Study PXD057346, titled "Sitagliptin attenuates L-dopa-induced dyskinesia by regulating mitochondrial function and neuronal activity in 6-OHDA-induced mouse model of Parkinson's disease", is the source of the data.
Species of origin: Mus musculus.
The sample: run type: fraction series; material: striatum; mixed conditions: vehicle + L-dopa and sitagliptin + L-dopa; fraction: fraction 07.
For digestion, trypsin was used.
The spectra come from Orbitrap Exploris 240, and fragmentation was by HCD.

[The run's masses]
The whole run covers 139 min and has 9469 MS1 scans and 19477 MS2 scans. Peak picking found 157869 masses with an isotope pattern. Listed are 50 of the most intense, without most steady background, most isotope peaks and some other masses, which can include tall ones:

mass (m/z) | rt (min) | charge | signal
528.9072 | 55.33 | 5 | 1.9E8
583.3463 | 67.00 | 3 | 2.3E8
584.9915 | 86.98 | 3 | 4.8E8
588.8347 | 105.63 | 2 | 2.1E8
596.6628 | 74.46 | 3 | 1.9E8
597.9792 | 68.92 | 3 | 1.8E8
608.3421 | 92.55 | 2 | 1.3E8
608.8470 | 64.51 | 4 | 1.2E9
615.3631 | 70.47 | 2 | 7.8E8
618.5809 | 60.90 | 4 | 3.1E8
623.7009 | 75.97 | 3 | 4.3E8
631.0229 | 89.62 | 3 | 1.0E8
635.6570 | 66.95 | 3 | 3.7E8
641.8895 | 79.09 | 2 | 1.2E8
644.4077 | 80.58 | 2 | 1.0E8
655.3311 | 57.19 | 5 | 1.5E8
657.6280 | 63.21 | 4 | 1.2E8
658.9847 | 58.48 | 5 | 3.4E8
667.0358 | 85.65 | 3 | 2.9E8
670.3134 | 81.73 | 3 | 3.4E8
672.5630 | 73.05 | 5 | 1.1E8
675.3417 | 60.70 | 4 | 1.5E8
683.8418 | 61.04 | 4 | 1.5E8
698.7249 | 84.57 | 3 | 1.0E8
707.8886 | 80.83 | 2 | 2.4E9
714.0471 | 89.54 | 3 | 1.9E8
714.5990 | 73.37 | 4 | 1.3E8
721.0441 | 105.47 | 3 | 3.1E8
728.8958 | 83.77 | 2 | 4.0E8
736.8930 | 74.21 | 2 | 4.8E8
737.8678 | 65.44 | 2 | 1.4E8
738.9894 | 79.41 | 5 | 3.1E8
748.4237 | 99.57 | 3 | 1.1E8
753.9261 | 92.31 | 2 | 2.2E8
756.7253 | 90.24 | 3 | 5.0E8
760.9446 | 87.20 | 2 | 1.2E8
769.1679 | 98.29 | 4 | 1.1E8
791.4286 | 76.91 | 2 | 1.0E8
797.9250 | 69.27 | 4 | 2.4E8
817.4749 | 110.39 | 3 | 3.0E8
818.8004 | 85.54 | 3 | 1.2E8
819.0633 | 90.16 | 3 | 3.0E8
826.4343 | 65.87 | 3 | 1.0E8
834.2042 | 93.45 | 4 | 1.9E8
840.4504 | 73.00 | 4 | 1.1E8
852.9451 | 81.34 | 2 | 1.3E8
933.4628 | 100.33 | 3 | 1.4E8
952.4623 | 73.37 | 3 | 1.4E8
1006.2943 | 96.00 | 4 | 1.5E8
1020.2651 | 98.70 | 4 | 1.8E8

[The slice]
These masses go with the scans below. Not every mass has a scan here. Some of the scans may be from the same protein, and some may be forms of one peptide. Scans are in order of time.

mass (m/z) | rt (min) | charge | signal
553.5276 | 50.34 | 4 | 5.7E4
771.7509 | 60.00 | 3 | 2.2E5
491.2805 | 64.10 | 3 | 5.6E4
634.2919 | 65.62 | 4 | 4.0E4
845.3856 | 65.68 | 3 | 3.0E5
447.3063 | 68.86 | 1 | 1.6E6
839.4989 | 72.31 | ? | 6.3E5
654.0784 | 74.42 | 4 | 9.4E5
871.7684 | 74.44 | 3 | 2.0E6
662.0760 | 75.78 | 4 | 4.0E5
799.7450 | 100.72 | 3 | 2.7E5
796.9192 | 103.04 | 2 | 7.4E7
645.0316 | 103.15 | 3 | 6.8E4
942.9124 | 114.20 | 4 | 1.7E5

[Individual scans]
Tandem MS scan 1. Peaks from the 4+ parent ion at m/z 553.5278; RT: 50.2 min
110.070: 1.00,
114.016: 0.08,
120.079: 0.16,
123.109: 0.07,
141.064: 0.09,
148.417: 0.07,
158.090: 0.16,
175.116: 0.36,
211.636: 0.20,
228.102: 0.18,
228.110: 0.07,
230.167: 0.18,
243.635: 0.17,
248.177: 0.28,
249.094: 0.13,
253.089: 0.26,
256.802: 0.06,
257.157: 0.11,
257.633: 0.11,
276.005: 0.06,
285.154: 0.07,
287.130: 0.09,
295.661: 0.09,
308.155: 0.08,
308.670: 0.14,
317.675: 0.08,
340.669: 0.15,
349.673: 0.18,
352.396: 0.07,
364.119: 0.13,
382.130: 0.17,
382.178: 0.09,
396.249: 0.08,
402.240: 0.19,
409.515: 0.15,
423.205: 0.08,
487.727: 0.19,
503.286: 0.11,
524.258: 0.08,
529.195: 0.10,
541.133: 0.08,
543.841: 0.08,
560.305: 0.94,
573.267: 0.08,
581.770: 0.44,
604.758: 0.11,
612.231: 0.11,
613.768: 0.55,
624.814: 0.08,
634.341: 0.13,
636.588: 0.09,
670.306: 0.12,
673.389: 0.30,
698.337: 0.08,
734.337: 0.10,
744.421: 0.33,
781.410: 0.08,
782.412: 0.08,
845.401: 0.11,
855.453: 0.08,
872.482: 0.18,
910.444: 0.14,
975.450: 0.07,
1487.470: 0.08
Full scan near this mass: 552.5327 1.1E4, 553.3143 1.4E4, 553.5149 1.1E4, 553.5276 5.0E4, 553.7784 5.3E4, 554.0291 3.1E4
Ions assigned: imm(H) (110.070) | y5 (560.305) | b8²⁺ (613.768) | y1 (175.116) | y7 (744.421) | y6 (673.389) | HD internal (253.089) | y3 (402.240) | b6²⁺ (487.727) | y8 (872.482) | whole tag (230.167) | b4²⁺ (349.673) | EHD internal (382.130) | y4-NH3²⁺ (243.635) | imm(F) (120.079) | y1-NH3 (158.090) | b8³⁺ (409.515) | b4-H2O²⁺ (340.669) | b6-CH4SO (910.444) | b4-CH4SO (634.341) | EHD-H2O internal (364.119) | b9²⁺ (670.306) | y2-NH3 (257.157) | b5 (845.401) | b8-H2O²⁺ (604.758) | b2²⁺ (257.633) | y4 (503.286) | b10²⁺ (734.337) | FEHD internal (529.195) | GTQ internal (287.130) | y8-NH3 (855.453) | b4 (698.337) | b5-CH4SO (781.410) | b5²⁺ (423.205) | b3²⁺ (308.155)
What it could be:
1. [TMT6plex]-M[Oxidation]HTT[Dehydrated]FEHDIQALGTQVR	0.80
2. [TMT6plex]-M[Oxidation]HT[Dehydrated]TFEHDIQALGTQVR	0.10
The site of the modification is ambiguous.

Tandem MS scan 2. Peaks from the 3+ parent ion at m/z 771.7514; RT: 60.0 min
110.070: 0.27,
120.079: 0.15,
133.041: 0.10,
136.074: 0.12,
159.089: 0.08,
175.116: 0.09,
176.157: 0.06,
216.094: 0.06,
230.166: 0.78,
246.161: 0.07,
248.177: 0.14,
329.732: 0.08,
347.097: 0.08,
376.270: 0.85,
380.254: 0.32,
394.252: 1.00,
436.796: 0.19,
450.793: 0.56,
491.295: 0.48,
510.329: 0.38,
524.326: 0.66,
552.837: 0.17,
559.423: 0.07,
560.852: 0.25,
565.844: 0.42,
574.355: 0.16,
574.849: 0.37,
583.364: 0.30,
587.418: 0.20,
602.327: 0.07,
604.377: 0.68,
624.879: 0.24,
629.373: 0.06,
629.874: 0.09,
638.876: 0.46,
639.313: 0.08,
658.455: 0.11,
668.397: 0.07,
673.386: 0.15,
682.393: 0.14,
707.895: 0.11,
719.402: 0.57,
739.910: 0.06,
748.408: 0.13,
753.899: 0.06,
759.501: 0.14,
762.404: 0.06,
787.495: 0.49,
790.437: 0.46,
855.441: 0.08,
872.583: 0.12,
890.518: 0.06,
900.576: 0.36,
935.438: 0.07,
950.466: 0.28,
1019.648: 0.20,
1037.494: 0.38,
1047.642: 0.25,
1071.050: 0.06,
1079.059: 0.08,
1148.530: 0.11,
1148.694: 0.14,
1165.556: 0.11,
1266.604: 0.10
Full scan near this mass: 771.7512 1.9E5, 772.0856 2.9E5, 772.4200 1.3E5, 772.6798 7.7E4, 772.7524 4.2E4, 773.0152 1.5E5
Ions assigned: b3²⁺ (394.252) | y1 (376.270) | whole tag (230.166) | y3 (604.377) | b5²⁺ (524.326) | y4 (719.402) | b4²⁺ (450.793) | b3 (787.495) | y2 (491.295) | y5 (790.437) | b7²⁺ (638.876) | b6-H2O²⁺ (565.844) | y7 (1037.494) | b6²⁺ (574.849) | b4 (900.576) | y6 (950.466) | b5 (1047.642) | a5 (1019.648) | b1 (587.418) | imm(F) (120.079) | b8-H2O²⁺ (673.386) | b6 (1148.694) | a3 (759.501) | b8²⁺ (682.393) | a4 (872.583) | y8-NH3 (1148.530) | y8 (1165.556) | b2 (658.455) | imm(C(cam)) (133.041) | y9 (1266.604) | b7-H2O²⁺ (629.874) | b11²⁺ (855.441) | C[Carbamidomethyl]AD internal (347.097) | b2²⁺ (329.732) | a1 (559.423) | b9-NH3²⁺ (753.899) | QS internal (216.094) | b9²⁺ (762.404)
What it could be:
1. [TMT6plex]-K[TMT6plex]AELFTQSC[Carbamidomethyl]ADLDK[TMT6plex]	0.99

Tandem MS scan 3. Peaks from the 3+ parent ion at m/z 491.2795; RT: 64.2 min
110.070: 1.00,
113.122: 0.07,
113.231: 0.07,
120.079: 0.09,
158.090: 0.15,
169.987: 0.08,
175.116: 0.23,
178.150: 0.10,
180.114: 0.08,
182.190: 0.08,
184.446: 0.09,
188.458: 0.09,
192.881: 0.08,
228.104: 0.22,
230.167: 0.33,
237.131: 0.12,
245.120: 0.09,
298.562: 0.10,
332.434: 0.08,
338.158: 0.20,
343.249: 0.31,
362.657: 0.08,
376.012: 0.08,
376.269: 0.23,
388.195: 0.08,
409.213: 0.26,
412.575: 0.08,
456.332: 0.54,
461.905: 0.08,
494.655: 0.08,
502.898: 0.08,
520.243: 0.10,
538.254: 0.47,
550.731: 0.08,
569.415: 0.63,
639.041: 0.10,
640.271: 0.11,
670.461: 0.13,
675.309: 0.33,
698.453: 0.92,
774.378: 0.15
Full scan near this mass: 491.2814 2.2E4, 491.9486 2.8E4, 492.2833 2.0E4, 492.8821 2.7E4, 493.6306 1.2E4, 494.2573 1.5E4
Ions assigned: imm(H) (110.070) | b4 (698.453) | b3 (569.415) | b2 (456.332) | y4 (538.254) | y5 (675.309) | whole tag (230.167) | b1 (343.249) | y3 (409.213) | y1 (175.116) | y5²⁺ (338.158) | y6 (774.378) | y1-NH3 (158.090) | a4 (670.461) | VH internal (237.131) | y4-H2O (520.243) | y2-NH3 (245.120) | imm(F) (120.079)
What it could be:
1. [TMT6plex]-LILEVHQ[Deamidated]FSR	0.99

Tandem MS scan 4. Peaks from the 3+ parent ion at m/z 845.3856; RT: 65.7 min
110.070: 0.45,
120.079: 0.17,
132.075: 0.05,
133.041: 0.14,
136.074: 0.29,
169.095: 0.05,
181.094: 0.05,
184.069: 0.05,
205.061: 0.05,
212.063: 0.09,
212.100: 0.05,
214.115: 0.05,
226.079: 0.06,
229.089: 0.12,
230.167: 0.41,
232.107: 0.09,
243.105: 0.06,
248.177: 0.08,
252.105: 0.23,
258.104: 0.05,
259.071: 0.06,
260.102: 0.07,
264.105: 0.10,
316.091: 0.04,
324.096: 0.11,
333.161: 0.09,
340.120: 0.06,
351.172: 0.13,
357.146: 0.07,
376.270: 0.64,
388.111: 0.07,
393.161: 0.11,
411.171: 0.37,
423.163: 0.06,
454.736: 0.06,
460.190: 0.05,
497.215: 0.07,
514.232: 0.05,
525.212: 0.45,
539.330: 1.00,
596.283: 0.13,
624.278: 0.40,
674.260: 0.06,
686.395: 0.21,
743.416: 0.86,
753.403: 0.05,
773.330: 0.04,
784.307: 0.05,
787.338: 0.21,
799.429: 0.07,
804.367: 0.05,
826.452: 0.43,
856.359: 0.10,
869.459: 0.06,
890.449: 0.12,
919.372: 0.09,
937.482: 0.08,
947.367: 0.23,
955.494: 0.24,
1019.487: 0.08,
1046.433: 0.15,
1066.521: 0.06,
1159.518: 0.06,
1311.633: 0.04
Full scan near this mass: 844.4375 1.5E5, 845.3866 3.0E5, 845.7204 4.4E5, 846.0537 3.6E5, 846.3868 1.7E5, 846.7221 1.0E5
Ions assigned: y2 (539.330) | y4 (743.416) | y1 (376.270) | b4 (525.212) | imm(H) (110.070) | y5-CH4SO (826.452) | whole tag (230.167) | b5 (624.278) | b3 (411.171) | imm(Y) (136.074) | y6-CH4SO (955.494) | HN internal (252.105) | b7 (947.367) | b6 (787.338) | y3 (686.395) | imm(F) (120.079) | b8 (1046.433) | imm(C(cam)) (133.041) | HNV internal (351.172) | a5 (596.283) | NN internal (229.089) | y5 (890.449) | b3-H2O (393.161) | YC[Carbamidomethyl] internal (324.096) | a7 (919.372) | C[Carbamidomethyl]V-CO internal (232.107) | y6 (1019.487) | NNQ internal (357.146) | a4 (497.215) | C[Carbamidomethyl]V internal (260.102) | NQ internal (243.105) | VYC[Carbamidomethyl] internal (423.163) | b9 (1159.518) | HNVY internal (514.232) | NV internal (214.115) | M[Oxidation]G internal (205.061) | QE internal (258.104) | y9-CH4SO (1311.633)
What it could be:
1. SWHNVYC[Carbamidomethyl]VINNQEM[Oxidation]GFYK[TMT6plex]	0.99

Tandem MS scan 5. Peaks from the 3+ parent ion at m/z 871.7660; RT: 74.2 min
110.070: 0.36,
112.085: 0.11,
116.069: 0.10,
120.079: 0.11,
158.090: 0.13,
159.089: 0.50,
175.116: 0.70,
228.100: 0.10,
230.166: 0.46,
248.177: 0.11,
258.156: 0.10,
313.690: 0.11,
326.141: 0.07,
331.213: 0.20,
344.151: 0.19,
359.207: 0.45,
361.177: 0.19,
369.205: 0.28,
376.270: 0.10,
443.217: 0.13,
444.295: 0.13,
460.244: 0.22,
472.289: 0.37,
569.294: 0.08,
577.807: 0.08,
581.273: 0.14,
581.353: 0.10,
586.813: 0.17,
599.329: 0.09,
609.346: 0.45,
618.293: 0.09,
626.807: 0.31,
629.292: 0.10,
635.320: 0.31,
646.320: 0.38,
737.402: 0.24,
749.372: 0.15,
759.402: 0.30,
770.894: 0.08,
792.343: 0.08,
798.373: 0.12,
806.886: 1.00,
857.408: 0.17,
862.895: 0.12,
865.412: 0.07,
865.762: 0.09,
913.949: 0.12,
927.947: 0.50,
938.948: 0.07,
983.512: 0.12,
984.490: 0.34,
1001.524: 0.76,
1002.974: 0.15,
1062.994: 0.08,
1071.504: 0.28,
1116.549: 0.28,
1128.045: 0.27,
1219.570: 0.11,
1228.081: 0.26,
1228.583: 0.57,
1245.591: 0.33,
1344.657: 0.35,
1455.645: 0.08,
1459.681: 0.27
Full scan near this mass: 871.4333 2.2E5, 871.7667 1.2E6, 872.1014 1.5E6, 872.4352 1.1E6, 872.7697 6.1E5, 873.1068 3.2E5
Ions assigned: b11²⁺ (806.886) | y8 (1001.524) | y1 (175.116) | b13²⁺ (927.947) | imm(W) (159.089) | whole tag (230.166) | b3 (609.346) | b1 (359.207) | y5 (646.320) | b2 (472.289) | imm(H) (110.070) | y11 (1344.657) | b14²⁺ (984.490) | y10 (1245.591) | b8²⁺ (635.320) | b8-NH3²⁺ (626.807) | y6 (759.402) | b4²⁺ (369.205) | y17²⁺ (1071.504) | y9 (1116.549) | y18²⁺ (1128.045) | y12 (1459.681) | b4 (737.402) | y4 (460.244) | a1 (331.213) | y3-NH3 (344.151) | y3 (361.177) | b10²⁺ (749.372) | y16²⁺ (1002.974) | y1-NH3 (158.090) | y4-NH3 (443.217) | a2 (444.295) | b12-NH3²⁺ (862.895) | y8-H2O (983.512) | b11-NH3²⁺ (798.373) | imm(R-NH3) (112.085) | imm(F) (120.079) | a3 (581.353) | y5-NH3 (629.292) | precursor-H2O³⁺ (865.762) | y17-NH3²⁺ (1062.994) | b7-NH3²⁺ (569.294) | b7²⁺ (577.807) | y15²⁺ (938.948) | y14²⁺ (865.412)
What it could be:
1. [TMT6plex]-EIHQFNRDVEDEILWVGER	0.99

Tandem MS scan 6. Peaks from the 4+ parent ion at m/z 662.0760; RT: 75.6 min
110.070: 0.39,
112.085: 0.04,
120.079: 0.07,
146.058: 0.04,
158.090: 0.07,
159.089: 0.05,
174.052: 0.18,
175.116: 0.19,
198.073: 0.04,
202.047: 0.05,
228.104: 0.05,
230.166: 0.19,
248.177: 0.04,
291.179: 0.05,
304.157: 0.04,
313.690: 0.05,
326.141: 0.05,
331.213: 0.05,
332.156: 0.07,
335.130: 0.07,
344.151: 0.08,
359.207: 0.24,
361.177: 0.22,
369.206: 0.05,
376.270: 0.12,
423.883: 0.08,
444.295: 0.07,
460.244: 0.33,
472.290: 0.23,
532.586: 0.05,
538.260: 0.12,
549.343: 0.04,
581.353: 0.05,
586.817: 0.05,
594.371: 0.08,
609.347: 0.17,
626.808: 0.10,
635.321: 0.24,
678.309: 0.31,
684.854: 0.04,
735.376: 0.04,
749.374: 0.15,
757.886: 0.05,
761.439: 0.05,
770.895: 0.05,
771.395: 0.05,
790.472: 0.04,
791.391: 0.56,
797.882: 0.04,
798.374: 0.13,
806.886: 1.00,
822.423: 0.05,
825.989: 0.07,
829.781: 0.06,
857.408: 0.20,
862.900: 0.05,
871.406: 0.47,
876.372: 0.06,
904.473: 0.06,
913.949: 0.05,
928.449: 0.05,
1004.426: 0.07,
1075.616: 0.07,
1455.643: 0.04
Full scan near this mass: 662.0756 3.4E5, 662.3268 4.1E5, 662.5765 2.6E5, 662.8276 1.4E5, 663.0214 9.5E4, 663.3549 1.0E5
Compared with scan 5, the neutral mass is about 32.00 Da heavier. The peaks in common include scan 5's b3, b4²⁺, b8²⁺, b10²⁺, b11²⁺, y1, y3 and y4. Shifted by that mass: that scan's y5 to 678.309, y6 to 791.391.
Ions assigned: b11²⁺ (806.886) | y6 (791.391) | b12²⁺ (871.406) | imm(H) (110.070) | y4 (460.244) | y5 (678.309) | b1 (359.207) | b8²⁺ (635.321) | b2 (472.290) | y3 (361.177) | whole tag (230.166) | y1 (175.116) | b3 (609.347) | b10²⁺ (749.374) | b11-NH3²⁺ (798.374) | b11³⁺ (538.260) | b8-NH3²⁺ (626.808) | y3-NH3 (344.151) | b8³⁺ (423.883) | a2 (444.295) | LW[Dioxidation] internal (332.156) | imm(F) (120.079) | y1-NH3 (158.090) | y7 (904.473) | a3 (581.353) | imm(W) (159.089) | b4²⁺ (369.206) | a1 (331.213) | b12-NH3²⁺ (862.900) | b11-H2O²⁺ (797.882) | y2 (304.157) | b9²⁺ (684.854) | imm(R-NH3) (112.085)
What it could be:
1. [TMT6plex]-EIHQFNRDVEDEILW[Dioxidation]VGER	0.90

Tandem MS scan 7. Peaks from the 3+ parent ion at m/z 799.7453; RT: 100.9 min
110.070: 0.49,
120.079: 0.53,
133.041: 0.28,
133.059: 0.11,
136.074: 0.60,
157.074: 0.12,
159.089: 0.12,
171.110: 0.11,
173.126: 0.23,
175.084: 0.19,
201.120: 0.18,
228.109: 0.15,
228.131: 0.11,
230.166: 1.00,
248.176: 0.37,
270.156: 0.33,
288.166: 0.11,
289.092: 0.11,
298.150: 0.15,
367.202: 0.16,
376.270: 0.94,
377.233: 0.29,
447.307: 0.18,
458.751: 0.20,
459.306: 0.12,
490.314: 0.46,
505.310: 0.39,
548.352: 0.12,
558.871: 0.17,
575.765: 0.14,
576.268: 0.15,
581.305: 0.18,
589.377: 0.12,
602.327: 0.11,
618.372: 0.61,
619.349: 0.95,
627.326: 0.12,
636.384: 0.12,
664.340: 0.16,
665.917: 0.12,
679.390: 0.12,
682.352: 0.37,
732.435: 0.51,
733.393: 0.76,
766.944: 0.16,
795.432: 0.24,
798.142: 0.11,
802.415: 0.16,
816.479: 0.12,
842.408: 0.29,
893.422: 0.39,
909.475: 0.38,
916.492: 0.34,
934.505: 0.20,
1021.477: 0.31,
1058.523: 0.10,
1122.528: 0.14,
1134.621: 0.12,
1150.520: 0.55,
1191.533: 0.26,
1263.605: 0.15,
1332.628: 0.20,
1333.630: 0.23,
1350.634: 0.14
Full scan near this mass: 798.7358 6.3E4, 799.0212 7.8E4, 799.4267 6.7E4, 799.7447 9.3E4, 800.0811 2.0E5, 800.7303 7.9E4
Ions assigned: whole tag (230.166) | y3 (619.349) | y1 (376.270) | b4 (733.393) | b3 (618.372) | b7 (1150.520) | imm(F) (120.079) | y4 (732.435) | b2 (490.314) | b5 (893.422) | y2 (505.310) | y5-H2O (916.492) | b6 (1021.477) | b1 (377.233) | imm(C(cam)) (133.041) | LS-CO internal (173.126) | b9-H2O 13C (1333.630) | y5 (934.505) | y5-H2O²⁺ (458.751) | b9-H2O (1332.628) | LS internal (201.120) | b8 (1263.605) | b9 (1350.634) | a7 (1122.528) | imm(W) (159.089) | y7 (1134.621) | IN internal (228.131) | y3-NH3 (602.327) | C[Carbamidomethyl]Q internal (289.092)
What it could be:
1. [TMT6plex]-FLQDC[Carbamidomethyl]QELSLW[Oxidation]INEK[TMT6plex]	0.90

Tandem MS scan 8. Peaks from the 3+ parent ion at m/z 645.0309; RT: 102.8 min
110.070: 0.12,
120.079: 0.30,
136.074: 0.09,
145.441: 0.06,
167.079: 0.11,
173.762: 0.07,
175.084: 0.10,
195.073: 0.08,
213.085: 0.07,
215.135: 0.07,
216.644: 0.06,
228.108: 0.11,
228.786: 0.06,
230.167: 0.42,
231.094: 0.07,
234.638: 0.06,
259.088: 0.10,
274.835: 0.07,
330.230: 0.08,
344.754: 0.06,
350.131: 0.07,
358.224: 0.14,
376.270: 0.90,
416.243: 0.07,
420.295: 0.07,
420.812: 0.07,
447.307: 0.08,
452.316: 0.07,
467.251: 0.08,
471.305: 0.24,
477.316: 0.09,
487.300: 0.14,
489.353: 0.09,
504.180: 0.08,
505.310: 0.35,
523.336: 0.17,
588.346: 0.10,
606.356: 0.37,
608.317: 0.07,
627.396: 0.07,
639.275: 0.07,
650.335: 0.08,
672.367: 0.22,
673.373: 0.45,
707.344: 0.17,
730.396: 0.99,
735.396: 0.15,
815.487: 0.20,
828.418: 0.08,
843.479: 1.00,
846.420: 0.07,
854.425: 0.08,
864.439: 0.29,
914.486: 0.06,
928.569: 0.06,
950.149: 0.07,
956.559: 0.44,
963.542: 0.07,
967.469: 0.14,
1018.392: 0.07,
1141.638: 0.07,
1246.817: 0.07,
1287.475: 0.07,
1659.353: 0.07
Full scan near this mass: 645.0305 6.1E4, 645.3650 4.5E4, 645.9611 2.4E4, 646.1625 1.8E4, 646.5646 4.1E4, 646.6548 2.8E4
Ions assigned: b5 (843.479) | b4 (730.396) | y1 (376.270) | b3 (673.373) | b6 (956.559) | whole tag (230.167) | y3 (606.356) | y2 (505.310) | y5 (864.439) | b2 (471.305) | a5 (815.487) | y4 (735.396) | y2-H2O (487.300) | b1 (358.224) | y3-H2O (588.346) | EE internal (259.088) | a1 (330.230) | y5-H2O (846.420) | ET internal (231.094) | ET-H2O internal (213.085) | a6 (928.569)
What it could be:
1. [TMT6plex]-QLW[Oxidation]GLLIEETEK[TMT6plex]	0.75

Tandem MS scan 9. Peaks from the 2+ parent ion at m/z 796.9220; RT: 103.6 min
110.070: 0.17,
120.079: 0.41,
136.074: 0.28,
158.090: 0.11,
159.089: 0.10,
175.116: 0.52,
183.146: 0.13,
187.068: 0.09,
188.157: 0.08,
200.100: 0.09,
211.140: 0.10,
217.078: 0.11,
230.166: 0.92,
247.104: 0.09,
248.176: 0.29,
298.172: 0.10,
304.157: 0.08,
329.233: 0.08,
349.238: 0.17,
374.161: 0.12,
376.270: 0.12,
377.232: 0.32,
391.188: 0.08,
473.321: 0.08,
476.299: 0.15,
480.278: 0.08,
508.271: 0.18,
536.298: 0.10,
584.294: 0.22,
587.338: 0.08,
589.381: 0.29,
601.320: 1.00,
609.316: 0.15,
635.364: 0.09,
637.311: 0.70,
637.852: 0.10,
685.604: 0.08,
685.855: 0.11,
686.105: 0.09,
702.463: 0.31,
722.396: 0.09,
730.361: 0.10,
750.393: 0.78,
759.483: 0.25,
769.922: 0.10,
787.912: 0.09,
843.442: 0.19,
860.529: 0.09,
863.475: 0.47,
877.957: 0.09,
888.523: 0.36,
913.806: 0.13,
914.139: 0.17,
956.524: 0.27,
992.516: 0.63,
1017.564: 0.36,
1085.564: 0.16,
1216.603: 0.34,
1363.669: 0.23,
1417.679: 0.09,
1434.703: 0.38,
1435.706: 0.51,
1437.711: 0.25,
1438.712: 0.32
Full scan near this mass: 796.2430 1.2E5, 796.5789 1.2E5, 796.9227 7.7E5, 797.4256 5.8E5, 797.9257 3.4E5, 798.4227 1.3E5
Ions assigned: y5 (601.320) | whole tag (230.166) | b4 (750.393) | b3 (637.311) | b6 (992.516) | y1 (175.116) | b5 (863.475) | imm(F) (120.079) | y10 (1216.603) | b1 (377.232) | y8 (956.524) | y5-NH3 (584.294) | y7 (843.442) | b2 (508.271) | a1 (349.238) | y9 (1085.564) | a3 (609.316) | PL-CO internal (183.146) | y3-NH3 (374.161) | y1-NH3 (158.090) | SE internal (217.078) | PL internal (211.140) | y6 (730.361) | PLS internal (298.172) | precursor-H2O²⁺ (787.912) | a4 (722.396) | y3 (391.188) | a2 (480.278) | y2 (304.157)
What it could be:
1. [TMT6plex]-FMELLEPLSER	0.99

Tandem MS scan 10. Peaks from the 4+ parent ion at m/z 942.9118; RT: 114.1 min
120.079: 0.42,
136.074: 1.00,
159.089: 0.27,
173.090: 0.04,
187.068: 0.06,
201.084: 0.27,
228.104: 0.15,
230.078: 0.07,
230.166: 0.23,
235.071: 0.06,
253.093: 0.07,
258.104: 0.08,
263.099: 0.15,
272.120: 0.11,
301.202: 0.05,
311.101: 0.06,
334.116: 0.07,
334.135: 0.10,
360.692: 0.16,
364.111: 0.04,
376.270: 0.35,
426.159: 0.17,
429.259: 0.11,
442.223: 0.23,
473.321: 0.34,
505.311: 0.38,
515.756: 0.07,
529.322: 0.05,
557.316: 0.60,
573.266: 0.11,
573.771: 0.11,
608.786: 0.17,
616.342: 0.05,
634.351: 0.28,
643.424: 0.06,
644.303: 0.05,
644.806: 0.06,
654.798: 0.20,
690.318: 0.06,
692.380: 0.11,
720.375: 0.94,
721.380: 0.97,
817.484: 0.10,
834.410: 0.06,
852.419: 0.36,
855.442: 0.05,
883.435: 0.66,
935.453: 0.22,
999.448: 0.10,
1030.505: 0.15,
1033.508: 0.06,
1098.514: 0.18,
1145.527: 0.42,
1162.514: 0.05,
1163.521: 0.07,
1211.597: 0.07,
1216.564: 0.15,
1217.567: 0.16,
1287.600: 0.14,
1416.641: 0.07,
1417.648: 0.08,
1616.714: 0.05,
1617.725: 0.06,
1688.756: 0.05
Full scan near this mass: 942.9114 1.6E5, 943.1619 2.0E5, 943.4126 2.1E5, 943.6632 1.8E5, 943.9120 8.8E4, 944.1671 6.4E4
Ions assigned: imm(Y) (136.074) | y4 (721.380) | b4 (720.375) | b5 (883.435) | b3 (557.316) | b7 (1145.527) | imm(F) (120.079) | y2 (505.311) | y5 (852.419) | y1 (376.270) | y3 (634.351) | imm(W) (159.089) | AE internal (201.084) | whole tag (230.166) | y6-CH4SO (935.453) | y7-CH4SO (1098.514) | YFD internal (426.159) | b8 13C (1217.567) | b8 (1216.564) | FD internal (263.099) | b6 (1030.505) | b9 (1287.600) | b2 (429.259) | AAE internal (272.120) | a4 (692.380) | y6 (999.448) | FDA internal (334.135) | b10 13C (1417.648) | EQ internal (258.104) | b10 (1416.641) | WM[Oxidation] internal (334.116) | y7 13C (1163.521) | y8-CH4SO (1211.597) | DA internal (187.068) | YM[Oxidation] internal (311.101) | M[Oxidation]S internal (235.071) | y5-H2O (834.410) | b12 13C (1617.725) | a3 (529.322) | y7 (1162.514) | a5 (855.442) | y3-H2O (616.342) | b1 (301.202) | b12 (1616.714) | M[Oxidation]SE internal (364.111) | AE-CO internal (173.090)
What it could be:
1. [TMT6plex]-AQQYYFDAAEAEAWM[Oxidation]SEQELYM[Oxidation]MSEEK[TMT6plex]	0.98

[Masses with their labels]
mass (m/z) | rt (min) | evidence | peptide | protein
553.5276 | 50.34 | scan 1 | [TMT6plex]-M[Oxidation]HTT[Dehydrated]FEHDIQALGTQVR (site uncertain) | Sptbn1
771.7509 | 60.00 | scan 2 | [TMT6plex]-K[TMT6plex]AELFTQSC[Carbamidomethyl]ADLDK[TMT6plex] | Sptbn1
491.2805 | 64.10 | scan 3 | [TMT6plex]-LILEVHQ[Deamidated]FSR | Sptbn1
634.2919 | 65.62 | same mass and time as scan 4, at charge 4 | SWHNVYC[Carbamidomethyl]VINNQEM[Oxidation]GFYK[TMT6plex] | Sptbn1
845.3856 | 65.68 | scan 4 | SWHNVYC[Carbamidomethyl]VINNQEM[Oxidation]GFYK[TMT6plex] | Sptbn1
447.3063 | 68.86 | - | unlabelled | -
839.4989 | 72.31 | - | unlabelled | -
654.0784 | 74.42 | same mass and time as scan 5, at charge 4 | [TMT6plex]-EIHQFNRDVEDEILWVGER | Sptbn1
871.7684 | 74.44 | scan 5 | [TMT6plex]-EIHQFNRDVEDEILWVGER | Sptbn1
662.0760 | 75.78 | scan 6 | [TMT6plex]-EIHQFNRDVEDEILW[Dioxidation]VGER | Sptbn1
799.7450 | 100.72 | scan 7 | [TMT6plex]-FLQDC[Carbamidomethyl]QELSLW[Oxidation]INEK[TMT6plex] | Sptbn1
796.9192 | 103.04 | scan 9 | [TMT6plex]-FMELLEPLSER | Sptbn1
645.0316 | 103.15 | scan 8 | [TMT6plex]-QLW[Oxidation]GLLIEETEK[TMT6plex] (uncertain) | Sptbn1, if the peptide is right
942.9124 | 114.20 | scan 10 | [TMT6plex]-AQQYYFDAAEAEAWM[Oxidation]SEQELYM[Oxidation]MSEEK[TMT6plex] | Sptbn1

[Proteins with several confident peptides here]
- Scans 1, 2, 3, 4, 5, 6, 7, 9 and 10: 8 peptides of Spectrin beta chain, non-erythrocytic 1 (Sptbn1, Q62261). These scans cover residues 1280-1294, 1381-1394, 1467-1477, 1486-1504, 1594-1620, 1845-1861, 2015-2024 and 2220-2237 of its 2363 residues. Scan 8 may belong here too.